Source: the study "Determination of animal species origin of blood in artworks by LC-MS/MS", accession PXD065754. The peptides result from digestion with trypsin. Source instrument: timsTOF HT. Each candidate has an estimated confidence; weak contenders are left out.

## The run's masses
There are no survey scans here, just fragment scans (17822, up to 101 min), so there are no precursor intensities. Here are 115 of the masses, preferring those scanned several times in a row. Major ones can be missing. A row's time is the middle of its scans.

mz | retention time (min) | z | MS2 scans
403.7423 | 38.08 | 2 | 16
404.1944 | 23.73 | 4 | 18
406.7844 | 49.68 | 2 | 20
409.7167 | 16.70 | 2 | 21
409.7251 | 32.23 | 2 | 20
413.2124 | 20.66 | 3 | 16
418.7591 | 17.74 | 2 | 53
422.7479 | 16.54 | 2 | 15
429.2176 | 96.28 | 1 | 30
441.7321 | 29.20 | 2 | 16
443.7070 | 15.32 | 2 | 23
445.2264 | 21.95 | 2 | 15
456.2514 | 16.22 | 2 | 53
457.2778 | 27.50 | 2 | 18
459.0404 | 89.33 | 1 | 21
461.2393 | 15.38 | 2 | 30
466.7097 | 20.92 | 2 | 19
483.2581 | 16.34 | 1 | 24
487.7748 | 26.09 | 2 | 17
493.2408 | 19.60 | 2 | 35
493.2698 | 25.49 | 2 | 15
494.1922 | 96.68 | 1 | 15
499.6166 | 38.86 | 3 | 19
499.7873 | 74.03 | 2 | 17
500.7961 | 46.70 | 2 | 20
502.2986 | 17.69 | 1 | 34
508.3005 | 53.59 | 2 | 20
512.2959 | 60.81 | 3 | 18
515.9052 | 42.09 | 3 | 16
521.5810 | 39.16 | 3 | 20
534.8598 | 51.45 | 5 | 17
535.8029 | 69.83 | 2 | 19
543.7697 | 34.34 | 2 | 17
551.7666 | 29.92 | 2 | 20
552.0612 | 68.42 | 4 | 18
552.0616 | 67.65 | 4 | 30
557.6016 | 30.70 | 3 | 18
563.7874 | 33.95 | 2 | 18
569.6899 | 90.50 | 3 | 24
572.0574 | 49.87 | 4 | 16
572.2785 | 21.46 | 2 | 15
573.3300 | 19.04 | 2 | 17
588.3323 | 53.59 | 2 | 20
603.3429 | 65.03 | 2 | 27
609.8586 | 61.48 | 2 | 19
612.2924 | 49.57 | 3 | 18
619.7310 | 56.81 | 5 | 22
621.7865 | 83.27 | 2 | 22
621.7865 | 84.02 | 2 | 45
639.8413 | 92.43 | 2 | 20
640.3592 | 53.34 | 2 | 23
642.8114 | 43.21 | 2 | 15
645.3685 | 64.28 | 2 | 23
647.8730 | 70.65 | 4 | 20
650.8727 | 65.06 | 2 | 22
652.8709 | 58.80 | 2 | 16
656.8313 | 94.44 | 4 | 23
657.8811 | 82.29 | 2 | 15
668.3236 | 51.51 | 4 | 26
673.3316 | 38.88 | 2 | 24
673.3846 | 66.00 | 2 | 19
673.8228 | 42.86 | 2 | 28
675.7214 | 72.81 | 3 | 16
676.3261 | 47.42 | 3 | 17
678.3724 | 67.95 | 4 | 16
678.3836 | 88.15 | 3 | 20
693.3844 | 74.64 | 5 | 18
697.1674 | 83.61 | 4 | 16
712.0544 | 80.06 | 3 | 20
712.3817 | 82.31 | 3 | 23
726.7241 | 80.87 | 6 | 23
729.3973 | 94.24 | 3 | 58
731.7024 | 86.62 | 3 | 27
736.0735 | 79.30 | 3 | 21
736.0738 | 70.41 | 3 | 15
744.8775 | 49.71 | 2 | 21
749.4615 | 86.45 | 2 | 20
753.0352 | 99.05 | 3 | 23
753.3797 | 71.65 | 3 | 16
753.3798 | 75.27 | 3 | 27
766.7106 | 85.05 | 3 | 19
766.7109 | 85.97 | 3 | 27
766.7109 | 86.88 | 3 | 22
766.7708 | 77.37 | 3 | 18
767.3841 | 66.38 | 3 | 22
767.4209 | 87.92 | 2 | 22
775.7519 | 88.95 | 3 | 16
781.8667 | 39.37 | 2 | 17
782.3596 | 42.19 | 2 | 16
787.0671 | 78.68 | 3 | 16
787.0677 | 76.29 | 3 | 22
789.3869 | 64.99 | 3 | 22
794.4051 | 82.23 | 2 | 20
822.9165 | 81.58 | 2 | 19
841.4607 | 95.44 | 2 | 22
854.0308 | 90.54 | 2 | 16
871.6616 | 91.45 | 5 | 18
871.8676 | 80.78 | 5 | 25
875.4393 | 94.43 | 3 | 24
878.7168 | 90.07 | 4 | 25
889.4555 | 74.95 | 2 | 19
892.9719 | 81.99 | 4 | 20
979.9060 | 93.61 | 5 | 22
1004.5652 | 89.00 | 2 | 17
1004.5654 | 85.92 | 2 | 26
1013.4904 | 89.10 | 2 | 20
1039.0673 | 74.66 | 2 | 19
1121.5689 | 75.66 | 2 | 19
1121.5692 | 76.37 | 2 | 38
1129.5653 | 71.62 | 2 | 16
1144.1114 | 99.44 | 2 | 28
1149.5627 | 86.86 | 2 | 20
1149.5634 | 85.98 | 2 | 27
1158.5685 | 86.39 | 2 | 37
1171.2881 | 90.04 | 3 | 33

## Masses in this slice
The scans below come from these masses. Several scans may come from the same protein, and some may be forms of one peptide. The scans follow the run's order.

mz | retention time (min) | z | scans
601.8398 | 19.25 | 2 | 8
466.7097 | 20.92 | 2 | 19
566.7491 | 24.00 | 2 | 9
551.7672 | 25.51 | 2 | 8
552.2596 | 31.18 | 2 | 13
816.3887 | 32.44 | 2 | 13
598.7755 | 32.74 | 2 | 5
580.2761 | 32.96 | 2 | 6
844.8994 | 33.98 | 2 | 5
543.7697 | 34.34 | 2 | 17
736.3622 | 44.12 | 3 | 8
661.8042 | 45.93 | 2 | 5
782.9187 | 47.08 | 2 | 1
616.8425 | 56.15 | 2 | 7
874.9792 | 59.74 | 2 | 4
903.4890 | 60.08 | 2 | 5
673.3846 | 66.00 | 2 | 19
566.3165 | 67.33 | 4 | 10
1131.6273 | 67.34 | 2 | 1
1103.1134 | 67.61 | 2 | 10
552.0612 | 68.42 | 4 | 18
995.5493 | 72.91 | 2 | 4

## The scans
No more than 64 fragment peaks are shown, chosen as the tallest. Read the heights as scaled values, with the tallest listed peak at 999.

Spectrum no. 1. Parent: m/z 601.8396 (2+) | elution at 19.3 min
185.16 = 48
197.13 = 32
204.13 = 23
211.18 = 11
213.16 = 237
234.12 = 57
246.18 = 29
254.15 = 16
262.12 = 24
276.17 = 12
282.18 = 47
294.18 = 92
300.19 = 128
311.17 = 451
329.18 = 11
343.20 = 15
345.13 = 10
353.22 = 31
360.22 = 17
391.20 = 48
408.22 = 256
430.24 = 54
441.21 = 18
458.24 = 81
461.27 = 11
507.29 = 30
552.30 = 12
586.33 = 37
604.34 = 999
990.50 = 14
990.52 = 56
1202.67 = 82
Fragment annotation: 185.16 -> a2; 213.16 -> b2; 246.18 -> y2; 282.18 -> b3-H2O; 300.19 -> b3; 343.20 -> y3-NH3; 353.22 -> b4-H2O; 360.22 -> y3; 408.22 -> y7-NH3 2+; 461.27 -> y4; 552.30 -> y10 2+; 990.52 -> y9; 1202.67 -> p
Top hit: VLSAADK(+57.02)TNVK (0.40) / VLSAAD(+57.02)KTNVK (0.35) / another sequence or form (0.25)
The doubt is over which residue is modified.

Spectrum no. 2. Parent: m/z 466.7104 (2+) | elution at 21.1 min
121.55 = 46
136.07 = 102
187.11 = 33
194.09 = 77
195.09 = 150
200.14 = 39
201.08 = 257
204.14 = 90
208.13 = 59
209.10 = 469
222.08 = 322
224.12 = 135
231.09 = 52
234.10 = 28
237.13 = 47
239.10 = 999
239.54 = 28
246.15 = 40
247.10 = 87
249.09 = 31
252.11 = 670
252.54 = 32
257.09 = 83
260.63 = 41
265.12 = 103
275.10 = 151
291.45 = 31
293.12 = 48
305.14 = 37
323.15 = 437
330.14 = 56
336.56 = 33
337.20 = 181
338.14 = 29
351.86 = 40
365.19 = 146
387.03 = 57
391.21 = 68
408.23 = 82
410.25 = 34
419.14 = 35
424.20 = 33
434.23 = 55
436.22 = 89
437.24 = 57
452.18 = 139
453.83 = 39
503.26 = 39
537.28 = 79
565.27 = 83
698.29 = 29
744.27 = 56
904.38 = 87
Fragment annotation: 136.07 -> imm Y; 200.14 -> a3; 239.10 -> y2; 252.11 -> internal GGH; 323.15 -> internal GGHA; 337.20 -> a4; 365.19 -> b4; 436.22 -> b5; 537.28 -> a6; 565.27 -> b6
Top hit: IGGHAEEYG (0.95)

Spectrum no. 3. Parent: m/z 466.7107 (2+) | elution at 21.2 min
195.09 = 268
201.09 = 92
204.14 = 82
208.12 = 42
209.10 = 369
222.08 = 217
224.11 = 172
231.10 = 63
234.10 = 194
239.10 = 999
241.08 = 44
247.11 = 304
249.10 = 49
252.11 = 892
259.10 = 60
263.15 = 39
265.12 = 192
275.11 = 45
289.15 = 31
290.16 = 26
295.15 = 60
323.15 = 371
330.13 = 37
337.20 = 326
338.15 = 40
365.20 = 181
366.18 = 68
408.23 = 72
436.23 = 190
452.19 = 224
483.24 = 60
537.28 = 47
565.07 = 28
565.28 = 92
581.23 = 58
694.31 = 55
Same precursor as scan 2 and at about the same time. Recurring here: that scan's b4, b5, b6 and y2.
Fragment annotation: 239.10 -> y2; 252.11 -> internal GGH; 323.15 -> internal GGHA; 330.13 -> internal AEE; 337.20 -> a4; 365.20 -> b4; 436.23 -> b5; 537.28 -> a6; 565.28 -> b6; 694.31 -> b7
Top hit: IGGHAEEYG (0.98)

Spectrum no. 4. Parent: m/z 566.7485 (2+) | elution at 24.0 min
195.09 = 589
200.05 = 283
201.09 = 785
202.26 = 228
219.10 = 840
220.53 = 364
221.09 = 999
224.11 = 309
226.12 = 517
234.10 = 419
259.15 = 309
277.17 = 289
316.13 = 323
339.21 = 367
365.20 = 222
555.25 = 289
Fragment annotation: 201.09 -> y2-H2O; 219.10 -> y2; 365.20 -> b4
Top hit: IGGHAEEYGAE (0.55) / another sequence or form (0.45)

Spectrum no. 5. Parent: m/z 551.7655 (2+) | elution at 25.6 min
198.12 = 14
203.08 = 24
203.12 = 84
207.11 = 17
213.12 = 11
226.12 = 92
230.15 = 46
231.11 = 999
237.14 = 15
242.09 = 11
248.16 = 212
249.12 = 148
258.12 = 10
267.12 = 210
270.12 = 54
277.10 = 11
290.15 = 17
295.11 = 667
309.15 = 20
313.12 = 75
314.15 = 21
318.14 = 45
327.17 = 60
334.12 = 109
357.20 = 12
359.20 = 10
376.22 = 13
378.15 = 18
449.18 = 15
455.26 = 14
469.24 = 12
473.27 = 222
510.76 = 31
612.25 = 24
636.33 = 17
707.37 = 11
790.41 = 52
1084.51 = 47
Fragment annotation: 198.12 -> internal PQ-CO; 226.12 -> internal PQ; 230.15 -> y2-H2O; 231.11 -> b2-CH4SO; 237.14 -> y4 2+; 248.16 -> y2; 249.12 -> internal FT; 267.12 -> a2; 277.10 -> b2-H2O; 295.11 -> b2; 327.17 -> internal PQT; 359.20 -> y3-NH3; 376.22 -> y3; 378.15 -> b3-H2O; 449.18 -> b4-H2O; 455.26 -> y4-H2O; 469.24 -> y8-H2O 2+; 473.27 -> y4; 612.25 -> b5-H2O; 636.33 -> y5; 707.37 -> y6; 790.41 -> y7-H2O
Top hit: M(+15.99)FTAYPQTK (0.99)

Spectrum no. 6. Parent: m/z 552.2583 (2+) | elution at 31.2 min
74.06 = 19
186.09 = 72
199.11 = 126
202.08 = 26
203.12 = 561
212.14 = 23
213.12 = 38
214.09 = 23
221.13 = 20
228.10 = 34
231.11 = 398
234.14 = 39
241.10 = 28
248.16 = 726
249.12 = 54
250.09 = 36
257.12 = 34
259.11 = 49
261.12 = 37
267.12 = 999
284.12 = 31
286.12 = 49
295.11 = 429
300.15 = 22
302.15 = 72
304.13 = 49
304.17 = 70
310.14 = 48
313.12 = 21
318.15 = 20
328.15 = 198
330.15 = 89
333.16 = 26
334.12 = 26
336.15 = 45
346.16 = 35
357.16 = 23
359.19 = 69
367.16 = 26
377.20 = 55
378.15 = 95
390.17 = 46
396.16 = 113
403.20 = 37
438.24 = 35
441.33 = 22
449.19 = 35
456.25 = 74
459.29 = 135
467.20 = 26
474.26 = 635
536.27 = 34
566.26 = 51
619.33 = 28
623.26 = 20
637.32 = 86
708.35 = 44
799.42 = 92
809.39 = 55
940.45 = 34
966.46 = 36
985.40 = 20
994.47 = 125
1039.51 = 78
Relative to scan 5, this peptide measures about 0.99 Da heavier. The peaks in common include that scan's b2 and y2. Shifted by that mass: scan 5's y3 to 377.20, y4 to 474.26, y5 to 637.32, y6 to 708.35.
Fragment annotation: 74.06 -> imm T; 221.13 -> internal FT-CO; 231.11 -> b2-CH4SO; 248.16 -> y2; 249.12 -> internal FT; 261.12 -> internal YP; 267.12 -> a2; 295.11 -> b2; 310.14 -> internal PQ(+0.98)T-H2O; 328.15 -> internal PQ(+0.98)T; 336.15 -> internal TAY; 359.19 -> y3-H2O; 377.20 -> y3; 378.15 -> b3-H2O; 390.17 -> internal YPQ(+0.98); 396.16 -> b3; 403.20 -> b4-CH4SO; 449.19 -> b4-H2O; 456.25 -> y4-H2O; 467.20 -> b4; 474.26 -> y4; 566.26 -> b5-CH4SO; 637.32 -> y5; 708.35 -> y6
Top hit: M(+15.99)FTAYPQ(+0.98)TK (0.95)

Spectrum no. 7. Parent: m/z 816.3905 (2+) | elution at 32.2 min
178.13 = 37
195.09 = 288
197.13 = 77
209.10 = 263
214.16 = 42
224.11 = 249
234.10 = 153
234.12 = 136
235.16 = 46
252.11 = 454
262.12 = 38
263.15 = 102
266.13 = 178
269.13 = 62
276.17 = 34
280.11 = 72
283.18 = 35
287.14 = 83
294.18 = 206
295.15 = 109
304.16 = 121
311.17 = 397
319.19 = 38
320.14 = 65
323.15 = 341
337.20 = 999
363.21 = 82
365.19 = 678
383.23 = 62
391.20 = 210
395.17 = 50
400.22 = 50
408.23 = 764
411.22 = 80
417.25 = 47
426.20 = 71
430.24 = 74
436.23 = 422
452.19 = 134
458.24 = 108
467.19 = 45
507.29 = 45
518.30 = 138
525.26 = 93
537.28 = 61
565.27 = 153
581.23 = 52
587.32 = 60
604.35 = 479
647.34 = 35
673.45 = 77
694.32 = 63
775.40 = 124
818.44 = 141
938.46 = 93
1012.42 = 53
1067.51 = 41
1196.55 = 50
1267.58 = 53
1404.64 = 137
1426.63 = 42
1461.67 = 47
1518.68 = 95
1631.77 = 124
Compared with scan 3, this peptide measures about 699.36 Da heavier. Recurring here: scan 3's b4, b5, b6 and b7. Shifted by that mass: scan 3's y2 to 938.46 (y8 here).
Fragment annotation: 252.11 -> internal GGH; 266.13 -> internal GHA; 287.14 -> y2-NH3; 304.16 -> y2; 323.15 -> internal GGHA; 337.20 -> a4; 365.19 -> b4; 395.17 -> internal GHAE; 400.22 -> y3-NH3; 417.25 -> y3; 436.23 -> b5; 467.19 -> internal HAEE; 518.30 -> y4; 537.28 -> a6; 565.27 -> b6; 647.34 -> y5; 694.32 -> b7; 775.40 -> y7; 938.46 -> y8; 1067.51 -> y9; 1196.55 -> y10; 1267.58 -> y11; 1404.64 -> y12; 1461.67 -> y13; 1518.68 -> y14; 1631.77 -> p
Top hit: IGGHAEEYGAETLER (0.99)

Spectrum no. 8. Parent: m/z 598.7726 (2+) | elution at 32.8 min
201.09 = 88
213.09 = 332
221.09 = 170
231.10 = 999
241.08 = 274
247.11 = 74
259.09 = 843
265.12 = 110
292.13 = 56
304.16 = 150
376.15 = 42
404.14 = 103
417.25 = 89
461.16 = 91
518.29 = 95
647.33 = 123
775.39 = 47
Relative to scan 7, the neutral mass is about 435.24 Da lighter. Recurring here: that scan's y2, y3, y4, y5 and y7.
Fragment annotation: 201.09 -> internal AE; 221.09 -> internal YG; 231.10 -> a2; 241.08 -> b2-H2O; 259.09 -> b2; 304.16 -> y2; 404.14 -> b3-H2O; 417.25 -> y3; 461.16 -> b4-H2O; 518.29 -> y4; 647.33 -> y5; 775.39 -> y7
Top hit: EEYGAETLER (0.99)

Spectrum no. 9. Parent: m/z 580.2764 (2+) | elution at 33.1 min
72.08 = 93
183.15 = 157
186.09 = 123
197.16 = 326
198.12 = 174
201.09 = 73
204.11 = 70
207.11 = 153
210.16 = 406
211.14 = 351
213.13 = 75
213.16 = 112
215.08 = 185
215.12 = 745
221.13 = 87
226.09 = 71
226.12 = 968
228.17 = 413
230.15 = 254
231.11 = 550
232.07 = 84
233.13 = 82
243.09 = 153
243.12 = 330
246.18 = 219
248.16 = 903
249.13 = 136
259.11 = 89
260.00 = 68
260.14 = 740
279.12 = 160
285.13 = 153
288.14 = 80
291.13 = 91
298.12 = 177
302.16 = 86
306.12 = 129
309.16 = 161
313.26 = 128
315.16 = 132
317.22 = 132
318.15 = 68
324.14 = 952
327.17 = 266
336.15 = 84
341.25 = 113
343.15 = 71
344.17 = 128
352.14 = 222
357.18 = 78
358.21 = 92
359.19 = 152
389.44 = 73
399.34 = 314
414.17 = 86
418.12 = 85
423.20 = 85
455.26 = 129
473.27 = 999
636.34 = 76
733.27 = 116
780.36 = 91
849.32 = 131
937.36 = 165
Relative to scan 5, this peptide measures about 57.02 Da heavier. The peaks in common include scan 5's y2, y4 and y5. Moved by the same mass: that scan's b2 to 352.14.
Fragment annotation: 230.15 -> y2-H2O; 248.16 -> y2; 309.16 -> internal PQT-H2O; 318.15 -> internal TAY-H2O; 324.14 -> a2; 327.17 -> internal PQT; 336.15 -> internal TAY; 352.14 -> b2; 358.21 -> y3-H2O; 359.19 -> y3-NH3; 455.26 -> y4-H2O; 473.27 -> y4; 636.34 -> y5
Top hit: (+57.02)-M(+15.99)FTAYPQTK (0.55) / another sequence or form (0.45)

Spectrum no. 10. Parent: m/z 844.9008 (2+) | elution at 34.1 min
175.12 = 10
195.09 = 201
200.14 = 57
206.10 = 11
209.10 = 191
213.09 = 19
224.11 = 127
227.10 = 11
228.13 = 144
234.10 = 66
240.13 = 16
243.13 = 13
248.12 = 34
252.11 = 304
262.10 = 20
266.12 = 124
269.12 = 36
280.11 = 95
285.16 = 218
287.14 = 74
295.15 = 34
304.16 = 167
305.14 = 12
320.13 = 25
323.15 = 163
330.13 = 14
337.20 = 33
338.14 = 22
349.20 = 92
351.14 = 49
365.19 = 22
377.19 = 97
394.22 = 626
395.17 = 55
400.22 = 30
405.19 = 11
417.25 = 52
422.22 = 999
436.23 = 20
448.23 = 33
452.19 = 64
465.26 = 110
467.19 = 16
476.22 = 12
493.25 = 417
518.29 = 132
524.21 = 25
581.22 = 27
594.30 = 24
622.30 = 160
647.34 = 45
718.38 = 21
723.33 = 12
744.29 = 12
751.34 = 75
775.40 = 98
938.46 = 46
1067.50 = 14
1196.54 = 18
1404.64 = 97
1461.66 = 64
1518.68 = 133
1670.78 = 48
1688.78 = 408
Relative to scan 7, the neutral mass is about 57.02 Da heavier. The peaks in common include scan 7's y5, y7, y8, y9, y10, y12, y13 and y14. Shifted by that mass: scan 7's b4 to 422.22, b5 to 493.25, b6 to 622.30, b7 to 751.34.
Fragment annotation: 175.12 -> y1; 195.09 -> internal GH; 200.14 -> a2; 209.10 -> internal HA; 228.13 -> b2; 243.13 -> internal LE; 252.11 -> internal GGH; 266.12 -> internal GHA; 285.16 -> b3; 287.14 -> y2-NH3; 304.16 -> y2; 320.13 -> internal HAE-H2O; 323.15 -> internal GGHA; 330.13 -> internal AEE; 338.14 -> internal HAE; 394.22 -> a4; 395.17 -> internal GHAE; 400.22 -> y3-NH3; 417.25 -> y3; 422.22 -> b4; 465.26 -> a5; 467.19 -> internal HAEE; 493.25 -> b5; 518.29 -> y4; 594.30 -> a6; 622.30 -> b6; 647.34 -> y5; 718.38 -> y6; 751.34 -> b7; 775.40 -> y7; 938.46 -> y8; 1067.50 -> y9; 1196.54 -> y10; 1404.64 -> y12; 1461.66 -> y13; 1518.68 -> y14; 1688.78 -> p
Top hit: (+57.02)-IGGHAEEYGAETLER (0.90)

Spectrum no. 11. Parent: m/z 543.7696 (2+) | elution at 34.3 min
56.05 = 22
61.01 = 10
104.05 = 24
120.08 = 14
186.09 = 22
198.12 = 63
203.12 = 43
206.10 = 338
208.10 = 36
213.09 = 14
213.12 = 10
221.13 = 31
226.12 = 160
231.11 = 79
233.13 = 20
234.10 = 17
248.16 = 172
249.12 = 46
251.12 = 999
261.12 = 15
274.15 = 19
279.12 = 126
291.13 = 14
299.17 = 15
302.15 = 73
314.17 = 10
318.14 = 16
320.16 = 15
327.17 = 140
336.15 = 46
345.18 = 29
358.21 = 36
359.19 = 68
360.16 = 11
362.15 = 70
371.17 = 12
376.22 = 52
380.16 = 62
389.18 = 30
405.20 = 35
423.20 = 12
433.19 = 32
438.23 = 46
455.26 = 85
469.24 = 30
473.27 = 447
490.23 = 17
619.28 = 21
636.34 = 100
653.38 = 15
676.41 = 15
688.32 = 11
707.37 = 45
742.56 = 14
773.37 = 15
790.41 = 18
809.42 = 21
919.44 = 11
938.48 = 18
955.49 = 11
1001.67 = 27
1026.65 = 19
Relative to scan 5, this peptide measures about 15.99 Da lighter. The peaks in common include scan 5's y2, y3, y4, y5 and y6. Shifted by that mass: scan 5's b2 to 279.12.
Fragment annotation: 104.05 -> imm M; 120.08 -> imm F; 198.12 -> internal PQ-CO; 221.13 -> internal FT-CO; 226.12 -> internal PQ; 231.11 -> internal FT-H2O; 233.13 -> internal YP-CO; 248.16 -> y2; 249.12 -> internal FT; 251.12 -> a2; 261.12 -> internal YP; 279.12 -> b2; 302.15 -> internal FTA-H2O; 318.14 -> internal TAY-H2O; 320.16 -> internal FTA; 327.17 -> internal PQT; 336.15 -> internal TAY; 358.21 -> y3-H2O; 359.19 -> y3-NH3; 362.15 -> b3-H2O; 376.22 -> y3; 380.16 -> b3; 389.18 -> internal YPQ; 433.19 -> b4-H2O; 469.24 -> y8-H2O 2+; 473.27 -> y4; 490.23 -> internal YPQT; 636.34 -> y5; 707.37 -> y6; 790.41 -> y7-H2O; 955.49 -> y8
Top hit: MFTAYPQTK (0.99)

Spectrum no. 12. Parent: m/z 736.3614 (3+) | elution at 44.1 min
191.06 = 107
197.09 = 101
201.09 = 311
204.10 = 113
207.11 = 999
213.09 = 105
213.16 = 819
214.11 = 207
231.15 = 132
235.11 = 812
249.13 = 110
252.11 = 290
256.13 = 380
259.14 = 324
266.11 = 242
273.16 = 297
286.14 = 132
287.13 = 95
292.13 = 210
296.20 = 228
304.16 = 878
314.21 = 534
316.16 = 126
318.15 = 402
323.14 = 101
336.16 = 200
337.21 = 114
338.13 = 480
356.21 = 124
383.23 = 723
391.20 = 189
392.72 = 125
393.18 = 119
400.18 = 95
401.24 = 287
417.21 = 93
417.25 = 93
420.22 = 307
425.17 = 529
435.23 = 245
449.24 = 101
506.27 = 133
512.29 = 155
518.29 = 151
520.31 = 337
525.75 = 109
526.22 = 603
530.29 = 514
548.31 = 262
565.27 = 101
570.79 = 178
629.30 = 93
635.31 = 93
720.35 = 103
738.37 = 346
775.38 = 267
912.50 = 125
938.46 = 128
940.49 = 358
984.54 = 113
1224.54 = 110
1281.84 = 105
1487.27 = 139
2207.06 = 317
Fragment annotation: 214.11 -> b2; 287.13 -> y2-NH3; 304.16 -> y2; 417.25 -> y3; 506.27 -> b10 2+; 518.29 -> y4; 570.79 -> b11 2+; 635.31 -> b12 2+; 775.38 -> y7; 912.50 -> a9; 938.46 -> y8; 940.49 -> b9; 2207.06 -> p
Top hit: (+57.02)-GVFSKIGGHAEEYGAETLER (0.30) / another sequence or form (0.70)

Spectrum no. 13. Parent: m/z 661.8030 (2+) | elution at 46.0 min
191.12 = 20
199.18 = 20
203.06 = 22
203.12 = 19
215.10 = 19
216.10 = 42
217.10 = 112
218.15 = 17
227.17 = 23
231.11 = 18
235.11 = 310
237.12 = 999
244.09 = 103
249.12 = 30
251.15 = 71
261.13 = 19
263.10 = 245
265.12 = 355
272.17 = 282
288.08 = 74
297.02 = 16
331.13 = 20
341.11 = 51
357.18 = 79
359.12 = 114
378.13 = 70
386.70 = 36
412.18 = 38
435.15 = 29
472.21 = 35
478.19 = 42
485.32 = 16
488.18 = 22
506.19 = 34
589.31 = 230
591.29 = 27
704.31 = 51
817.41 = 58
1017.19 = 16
Fragment annotation: 235.11 -> a2; 244.09 -> internal DGA; 263.10 -> b2; 272.17 -> y2; 357.18 -> internal DGAL; 359.12 -> internal DDGA; 378.13 -> b3; 435.15 -> b4; 478.19 -> a5; 488.18 -> b5-H2O; 506.19 -> b5; 589.31 -> y5; 817.41 -> y7
Top hit: FDDGALDPGYPR (0.99)

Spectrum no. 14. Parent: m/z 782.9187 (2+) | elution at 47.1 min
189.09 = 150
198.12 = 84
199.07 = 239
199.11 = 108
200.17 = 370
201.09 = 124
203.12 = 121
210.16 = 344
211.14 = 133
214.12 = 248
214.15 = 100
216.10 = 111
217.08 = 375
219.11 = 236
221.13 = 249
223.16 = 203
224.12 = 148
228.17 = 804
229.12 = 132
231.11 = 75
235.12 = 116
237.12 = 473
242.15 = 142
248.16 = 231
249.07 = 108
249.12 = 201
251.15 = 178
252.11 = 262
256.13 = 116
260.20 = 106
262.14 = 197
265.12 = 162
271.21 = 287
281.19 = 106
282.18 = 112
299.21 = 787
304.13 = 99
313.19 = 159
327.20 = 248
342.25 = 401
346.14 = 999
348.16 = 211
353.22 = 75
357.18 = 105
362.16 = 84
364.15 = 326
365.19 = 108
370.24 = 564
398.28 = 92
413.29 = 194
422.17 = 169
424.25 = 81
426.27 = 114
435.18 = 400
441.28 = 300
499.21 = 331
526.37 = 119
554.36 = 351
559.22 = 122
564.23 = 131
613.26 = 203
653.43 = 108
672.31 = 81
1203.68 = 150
Fragment annotation: 200.17 -> a2; 210.16 -> b2-H2O; 211.14 -> b2-NH3; 214.12 -> internal AAA; 228.17 -> b2; 242.15 -> internal VAA; 249.07 -> y2; 271.21 -> a3; 281.19 -> b3-H2O; 282.18 -> b3-NH3; 299.21 -> b3; 313.19 -> internal VAAA; 327.20 -> internal AAAL; 342.25 -> a4; 353.22 -> b4-NH3; 362.16 -> y3; 370.24 -> b4; 413.29 -> a5; 424.25 -> b5-NH3; 441.28 -> b5; 499.21 -> y4; 526.37 -> a6; 554.36 -> b6; 613.26 -> y5; 653.43 -> b7; 1203.68 -> b12
Top hit: KVAAALVEAVNHIDD (0.99)

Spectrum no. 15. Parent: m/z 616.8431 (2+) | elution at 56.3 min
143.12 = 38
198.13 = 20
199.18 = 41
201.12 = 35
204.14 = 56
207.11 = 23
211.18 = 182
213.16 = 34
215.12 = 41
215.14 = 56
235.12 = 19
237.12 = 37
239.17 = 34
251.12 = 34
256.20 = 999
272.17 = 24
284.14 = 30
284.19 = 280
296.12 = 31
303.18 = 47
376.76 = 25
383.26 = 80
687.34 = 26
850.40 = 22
Fragment annotation: -
Top hit: not identified

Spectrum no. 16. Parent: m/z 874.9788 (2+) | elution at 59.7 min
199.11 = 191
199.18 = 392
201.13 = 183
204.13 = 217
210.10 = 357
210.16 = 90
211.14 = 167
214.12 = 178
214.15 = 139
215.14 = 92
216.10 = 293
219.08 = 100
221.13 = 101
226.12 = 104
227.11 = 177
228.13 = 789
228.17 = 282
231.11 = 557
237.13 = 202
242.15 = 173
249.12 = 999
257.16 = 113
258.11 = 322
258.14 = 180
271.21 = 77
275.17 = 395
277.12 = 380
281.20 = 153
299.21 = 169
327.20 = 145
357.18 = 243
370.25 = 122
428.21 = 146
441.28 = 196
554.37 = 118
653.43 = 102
Compared with scan 14, the neutral mass is about 184.12 Da heavier. Shared peaks include that scan's b2, b3, b4, b5, b6 and b7.
Fragment annotation: 210.16 -> b2-H2O; 211.14 -> b2-NH3; 228.17 -> b2; 271.21 -> a3; 281.20 -> b3-H2O; 299.21 -> b3; 370.25 -> b4; 441.28 -> b5; 554.37 -> b6; 653.43 -> b7
Top hit: KVAAALVEAVNHIDDIA (0.60) / another sequence or form (0.40)

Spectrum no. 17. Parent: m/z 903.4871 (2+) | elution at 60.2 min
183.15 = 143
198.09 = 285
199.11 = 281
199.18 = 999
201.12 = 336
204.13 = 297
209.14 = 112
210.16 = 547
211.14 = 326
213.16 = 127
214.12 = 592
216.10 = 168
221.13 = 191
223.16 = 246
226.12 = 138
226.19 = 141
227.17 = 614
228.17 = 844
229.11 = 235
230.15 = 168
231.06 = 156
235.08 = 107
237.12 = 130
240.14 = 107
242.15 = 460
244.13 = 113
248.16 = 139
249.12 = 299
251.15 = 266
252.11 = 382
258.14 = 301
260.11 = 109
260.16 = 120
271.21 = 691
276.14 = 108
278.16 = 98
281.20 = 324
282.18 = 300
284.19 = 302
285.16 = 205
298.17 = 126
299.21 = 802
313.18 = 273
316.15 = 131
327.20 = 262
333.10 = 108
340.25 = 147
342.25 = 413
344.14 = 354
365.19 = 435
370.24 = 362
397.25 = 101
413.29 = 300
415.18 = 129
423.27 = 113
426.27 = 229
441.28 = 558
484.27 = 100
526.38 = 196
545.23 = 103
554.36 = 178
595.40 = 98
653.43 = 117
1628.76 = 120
Compared with scan 14, the neutral mass is about 241.14 Da heavier. The peaks in common include scan 14's b2, b3, b4, b5, b6 and b7.
Fragment annotation: 210.16 -> b2-H2O; 211.14 -> b2-NH3; 214.12 -> internal AAA; 228.17 -> b2; 242.15 -> y3-H2O; 260.16 -> y3; 271.21 -> a3; 281.20 -> b3-H2O; 282.18 -> b3-NH3; 284.19 -> internal ALV; 299.21 -> b3; 313.18 -> internal VAAA; 327.20 -> internal AAAL; 342.25 -> a4; 344.14 -> internal IDD; 370.24 -> b4; 415.18 -> internal DDIA; 423.27 -> b5-H2O; 441.28 -> b5; 554.36 -> b6; 653.43 -> b7
Top hit: KVAAALVEAVNHIDDIAG (0.75) / another sequence or form (0.25)

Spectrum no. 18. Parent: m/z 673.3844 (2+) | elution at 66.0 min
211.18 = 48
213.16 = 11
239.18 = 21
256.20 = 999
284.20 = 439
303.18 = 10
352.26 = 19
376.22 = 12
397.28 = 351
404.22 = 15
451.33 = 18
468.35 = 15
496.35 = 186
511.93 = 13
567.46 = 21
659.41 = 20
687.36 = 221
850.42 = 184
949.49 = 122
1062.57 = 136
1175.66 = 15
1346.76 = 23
Fragment annotation: 213.16 -> internal VL; 256.20 -> a3; 284.20 -> b3; 303.18 -> y2; 376.22 -> internal LVY; 397.28 -> b4; 404.22 -> y3; 468.35 -> a5; 496.35 -> b5; 659.41 -> b6; 687.36 -> y5; 850.42 -> y6; 949.49 -> y7; 1062.57 -> y8
Top hit: LAVLVYPWTQR (0.40) / LALVVYPWTQR (0.35) / another sequence or form (0.25)
These differ by one swap of neighbours.

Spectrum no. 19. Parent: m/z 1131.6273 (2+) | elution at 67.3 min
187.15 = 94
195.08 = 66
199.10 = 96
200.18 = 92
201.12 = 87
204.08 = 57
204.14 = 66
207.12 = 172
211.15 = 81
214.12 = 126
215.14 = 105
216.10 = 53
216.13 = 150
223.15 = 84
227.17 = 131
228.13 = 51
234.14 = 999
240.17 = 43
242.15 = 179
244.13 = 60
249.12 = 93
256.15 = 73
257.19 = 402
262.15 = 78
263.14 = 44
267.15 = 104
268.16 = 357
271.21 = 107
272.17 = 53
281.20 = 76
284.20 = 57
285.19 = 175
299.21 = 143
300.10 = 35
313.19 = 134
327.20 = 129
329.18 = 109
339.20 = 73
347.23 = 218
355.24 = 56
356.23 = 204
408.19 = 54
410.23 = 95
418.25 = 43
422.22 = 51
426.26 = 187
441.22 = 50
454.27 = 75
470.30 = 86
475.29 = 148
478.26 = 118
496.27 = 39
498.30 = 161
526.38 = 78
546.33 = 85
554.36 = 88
Fragment annotation: 214.12 -> internal VN; 216.13 -> y2-H2O; 234.14 -> y2; 242.15 -> internal VAA; 257.19 -> a2; 268.16 -> b2-NH3; 284.20 -> internal ALV; 285.19 -> b2; 313.19 -> internal VAAA; 329.18 -> internal GALS; 339.20 -> b3-NH3; 347.23 -> y3; 355.24 -> internal AALV; 356.23 -> b3; 422.22 -> internal AVNH; 475.29 -> y5; 498.30 -> b5; 546.33 -> y6
Top hit: K(+57.02)VAAALVEAVNHIDDIAGALSK (0.15) / (+57.02)-KVAAALVEAVNHIDDIAGALSK (0.15) / another sequence or form (0.70)
The doubt is over which residue is modified.

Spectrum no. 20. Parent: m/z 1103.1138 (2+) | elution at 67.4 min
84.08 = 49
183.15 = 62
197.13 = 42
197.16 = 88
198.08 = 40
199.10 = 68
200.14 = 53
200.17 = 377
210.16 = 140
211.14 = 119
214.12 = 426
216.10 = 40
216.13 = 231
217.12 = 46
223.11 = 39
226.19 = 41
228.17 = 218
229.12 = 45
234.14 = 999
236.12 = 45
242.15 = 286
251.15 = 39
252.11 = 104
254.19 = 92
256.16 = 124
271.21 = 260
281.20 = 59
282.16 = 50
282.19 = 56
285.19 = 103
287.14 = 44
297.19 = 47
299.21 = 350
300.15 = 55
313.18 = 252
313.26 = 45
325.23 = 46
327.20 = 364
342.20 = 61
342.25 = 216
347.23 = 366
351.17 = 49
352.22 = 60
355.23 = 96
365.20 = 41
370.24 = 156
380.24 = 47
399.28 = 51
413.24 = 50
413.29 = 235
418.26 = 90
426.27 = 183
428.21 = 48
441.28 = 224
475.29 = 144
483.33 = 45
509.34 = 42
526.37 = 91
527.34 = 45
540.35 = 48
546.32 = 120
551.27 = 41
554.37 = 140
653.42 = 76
Relative to scan 14, the neutral mass is about 640.39 Da heavier. The peaks in common include scan 14's b2, b3, b4, b5 and b6.
Fragment annotation: 84.08 -> imm K-NH3; 200.17 -> a2; 210.16 -> b2-H2O; 211.14 -> b2-NH3; 214.12 -> internal VN; 216.13 -> y2-H2O; 217.12 -> y2-NH3; 228.17 -> b2; 229.12 -> internal VE; 234.14 -> y2; 242.15 -> internal VAA; 252.11 -> internal NH; 256.16 -> internal AAL; 271.21 -> a3; 282.19 -> b3-NH3; 299.21 -> b3; 300.15 -> internal VEA; 313.18 -> internal VAAA; 327.20 -> internal AAAL; 342.20 -> internal LVE; 342.25 -> a4; 347.23 -> y3; 355.23 -> internal AALV; 370.24 -> b4; 413.24 -> internal ALVE; 413.29 -> a5; 418.26 -> y4; 441.28 -> b5; 475.29 -> y5; 526.37 -> a6; 546.32 -> y6; 554.37 -> b6
Top hit: KVAAALVEAVNHIDDIAGALSK (0.90)

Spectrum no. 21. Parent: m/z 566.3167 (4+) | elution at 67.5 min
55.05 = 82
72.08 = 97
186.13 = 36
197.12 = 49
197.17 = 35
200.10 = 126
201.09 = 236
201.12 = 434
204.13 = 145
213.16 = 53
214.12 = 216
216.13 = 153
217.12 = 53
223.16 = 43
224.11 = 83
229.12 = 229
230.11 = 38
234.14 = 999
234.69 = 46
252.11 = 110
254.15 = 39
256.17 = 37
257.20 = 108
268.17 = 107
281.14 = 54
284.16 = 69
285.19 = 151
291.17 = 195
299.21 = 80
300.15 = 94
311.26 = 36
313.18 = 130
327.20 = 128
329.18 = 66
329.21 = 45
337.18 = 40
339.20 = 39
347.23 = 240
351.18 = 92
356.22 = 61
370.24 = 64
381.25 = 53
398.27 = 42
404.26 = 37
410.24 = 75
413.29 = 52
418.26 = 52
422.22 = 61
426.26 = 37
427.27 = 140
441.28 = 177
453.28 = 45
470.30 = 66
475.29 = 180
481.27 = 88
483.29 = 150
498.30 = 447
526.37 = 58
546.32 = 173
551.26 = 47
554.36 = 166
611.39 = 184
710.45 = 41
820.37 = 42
Against scan 20, the neutral mass is about 57.02 Da heavier. The peaks in common include scan 20's y2, y3, y4, y5 and y6. Moved by the same mass: that scan's b2 to 285.19, b4 to 427.27, b5 to 498.30, b6 to 611.39.
Fragment annotation: 72.08 -> imm V; 186.13 -> b1; 200.10 -> internal AGA; 201.09 -> internal EA; 201.12 -> y4-NH3 2+; 213.16 -> internal LV; 214.12 -> internal VN; 216.13 -> y2-H2O; 217.12 -> y2-NH3; 229.12 -> internal VE; 234.14 -> y2; 252.11 -> internal NH; 257.20 -> a2; 268.17 -> b2-NH3; 285.19 -> b2; 300.15 -> internal VEA; 327.20 -> internal AAAL; 329.18 -> internal GALS; 329.21 -> y3-H2O; 339.20 -> b3-NH3; 347.23 -> y3; 351.18 -> internal VNH; 410.24 -> b4-NH3; 418.26 -> y4; 427.27 -> b4; 475.29 -> y5; 481.27 -> b5-NH3; 498.30 -> b5; 546.32 -> y6; 611.39 -> b6; 710.45 -> b7
Top hit: (+57.02)-KVAAALVEAVNHIDDIAGALSK (0.90)

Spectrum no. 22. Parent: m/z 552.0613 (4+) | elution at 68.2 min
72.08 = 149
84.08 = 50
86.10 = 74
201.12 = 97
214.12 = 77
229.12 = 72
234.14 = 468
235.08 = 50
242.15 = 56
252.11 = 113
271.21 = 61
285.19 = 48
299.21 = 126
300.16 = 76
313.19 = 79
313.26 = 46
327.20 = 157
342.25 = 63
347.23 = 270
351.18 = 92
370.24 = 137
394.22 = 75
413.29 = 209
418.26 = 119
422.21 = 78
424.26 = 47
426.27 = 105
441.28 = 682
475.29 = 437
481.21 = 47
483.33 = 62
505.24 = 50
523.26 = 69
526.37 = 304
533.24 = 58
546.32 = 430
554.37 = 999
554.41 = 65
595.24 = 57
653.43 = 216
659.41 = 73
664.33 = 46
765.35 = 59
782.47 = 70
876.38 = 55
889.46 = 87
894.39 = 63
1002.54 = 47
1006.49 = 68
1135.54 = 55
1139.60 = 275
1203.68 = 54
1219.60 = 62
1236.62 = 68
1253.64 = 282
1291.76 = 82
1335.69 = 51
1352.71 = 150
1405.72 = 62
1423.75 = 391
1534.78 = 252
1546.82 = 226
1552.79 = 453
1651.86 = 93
The same neutral mass as scan 20, in a different charge state. Shared peaks include scan 20's b4, b5, b6, y2, y3, y4, y5 and y6.
Fragment annotation: 72.08 -> imm V; 84.08 -> imm K-NH3; 86.10 -> imm L/I; 201.12 -> y4-NH3 2+; 214.12 -> internal VN; 229.12 -> internal VE; 234.14 -> y2; 242.15 -> internal VAA; 252.11 -> internal NH; 271.21 -> a3; 299.21 -> b3; 300.16 -> internal VEA; 313.19 -> internal VAAA; 327.20 -> internal AAAL; 342.25 -> a4; 347.23 -> y3; 351.18 -> internal VNH; 370.24 -> b4; 413.29 -> a5; 418.26 -> y4; 422.21 -> internal AVNH; 424.26 -> b5-NH3; 441.28 -> b5; 475.29 -> y5; 481.21 -> internal HIDD; 526.37 -> a6; 546.32 -> y6; 554.37 -> b6; 653.43 -> b7; 659.41 -> y7; 782.47 -> b8; 889.46 -> y9; 1002.54 -> y10; 1139.60 -> y11; 1203.68 -> b12; 1236.62 -> y12-NH3; 1253.64 -> y12; 1335.69 -> y13-NH3; 1352.71 -> y13; 1423.75 -> y14; 1534.78 -> y15-H2O; 1546.82 -> b15; 1552.79 -> y15; 1651.86 -> y16
Top hit: KVAAALVEAVNHIDDIAGALSK (0.99)

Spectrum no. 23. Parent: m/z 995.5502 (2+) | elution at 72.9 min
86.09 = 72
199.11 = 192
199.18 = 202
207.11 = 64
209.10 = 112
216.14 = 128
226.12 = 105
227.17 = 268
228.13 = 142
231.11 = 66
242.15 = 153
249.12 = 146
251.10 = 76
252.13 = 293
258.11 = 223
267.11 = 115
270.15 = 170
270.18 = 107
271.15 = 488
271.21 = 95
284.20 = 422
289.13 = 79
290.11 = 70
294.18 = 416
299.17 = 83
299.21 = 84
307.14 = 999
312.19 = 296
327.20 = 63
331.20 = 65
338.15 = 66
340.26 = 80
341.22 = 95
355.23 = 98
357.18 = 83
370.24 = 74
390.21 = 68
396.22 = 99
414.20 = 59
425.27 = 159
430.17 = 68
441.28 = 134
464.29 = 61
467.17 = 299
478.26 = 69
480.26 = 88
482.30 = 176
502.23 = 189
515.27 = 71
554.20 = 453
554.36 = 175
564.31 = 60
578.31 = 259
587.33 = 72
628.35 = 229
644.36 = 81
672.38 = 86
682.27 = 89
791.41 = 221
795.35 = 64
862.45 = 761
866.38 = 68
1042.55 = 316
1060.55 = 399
Fragment annotation: 86.09 -> imm L/I; 242.15 -> y3-H2O; 271.21 -> a3; 299.21 -> b3; 331.20 -> y4; 370.24 -> b4; 441.28 -> b5; 554.36 -> b6
Top hit: KVAAALVEAVNHIDDIAGAL (0.50) / another sequence or form (0.50)

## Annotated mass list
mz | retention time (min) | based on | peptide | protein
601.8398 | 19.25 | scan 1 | VLSAADK(+57.02)TNVK (only a guess) | HBA2 (or a close relative), if the peptide is right
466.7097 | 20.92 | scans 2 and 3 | IGGHAEEYG | HBA2 (or a close relative)
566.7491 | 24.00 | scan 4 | IGGHAEEYGAE (uncertain) | HBA2 (or a close relative), if the peptide is right
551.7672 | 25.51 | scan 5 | M(+15.99)FTAYPQTK | HBA2 (or a close relative)
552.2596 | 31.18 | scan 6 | M(+15.99)FTAYPQ(+0.98)TK | HBA2 (or a close relative)
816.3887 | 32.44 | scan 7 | IGGHAEEYGAETLER | HBA2 (or a close relative)
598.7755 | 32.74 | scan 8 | EEYGAETLER | HBA2 (or a close relative)
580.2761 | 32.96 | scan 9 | (+57.02)-M(+15.99)FTAYPQTK (uncertain) | HBA2 (or a close relative), if the peptide is right
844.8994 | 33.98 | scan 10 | (+57.02)-IGGHAEEYGAETLER | HBA2 (or a close relative)
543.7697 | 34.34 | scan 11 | MFTAYPQTK | HBA2 (or a close relative)
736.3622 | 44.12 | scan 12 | (+57.02)-GVFSKIGGHAEEYGAETLER (only a guess) | HBA2 (or a close relative), if the peptide is right
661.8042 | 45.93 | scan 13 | FDDGALDPGYPR | VTN
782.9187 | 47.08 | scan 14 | KVAAALVEAVNHIDD | HBA2 (or a close relative)
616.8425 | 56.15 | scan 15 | unassigned | -
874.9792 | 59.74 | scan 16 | KVAAALVEAVNHIDDIA (uncertain) | HBA2 (or a close relative), if the peptide is right
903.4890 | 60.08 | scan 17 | KVAAALVEAVNHIDDIAG (uncertain) | HBA2 (or a close relative), if the peptide is right
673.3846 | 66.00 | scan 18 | LAVLVYPWTQR (only a guess) | -
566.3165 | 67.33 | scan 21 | (+57.02)-KVAAALVEAVNHIDDIAGALSK | HBA2 (or a close relative)
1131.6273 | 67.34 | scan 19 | K(+57.02)VAAALVEAVNHIDDIAGALSK (only a guess) | HBA2 (or a close relative), if the peptide is right
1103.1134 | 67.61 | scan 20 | KVAAALVEAVNHIDDIAGALSK | HBA2 (or a close relative)
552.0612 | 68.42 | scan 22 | KVAAALVEAVNHIDDIAGALSK | HBA2 (or a close relative)
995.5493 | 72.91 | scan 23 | KVAAALVEAVNHIDDIAGAL (only a guess) | HBA2 (or a close relative), if the peptide is right

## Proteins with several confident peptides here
- Scans 2, 3, 5, 6, 7, 8, 10, 11, 14, 20, 21 and 22: 6 peptides of Hemoglobin subunit alpha-A (HBA2, C7EJZ1). These scans cover residues 18-41 and 62-83 of its 142 residues. Scans 1, 4, 9, 12, 16, 17, 19 and 23 may belong here too.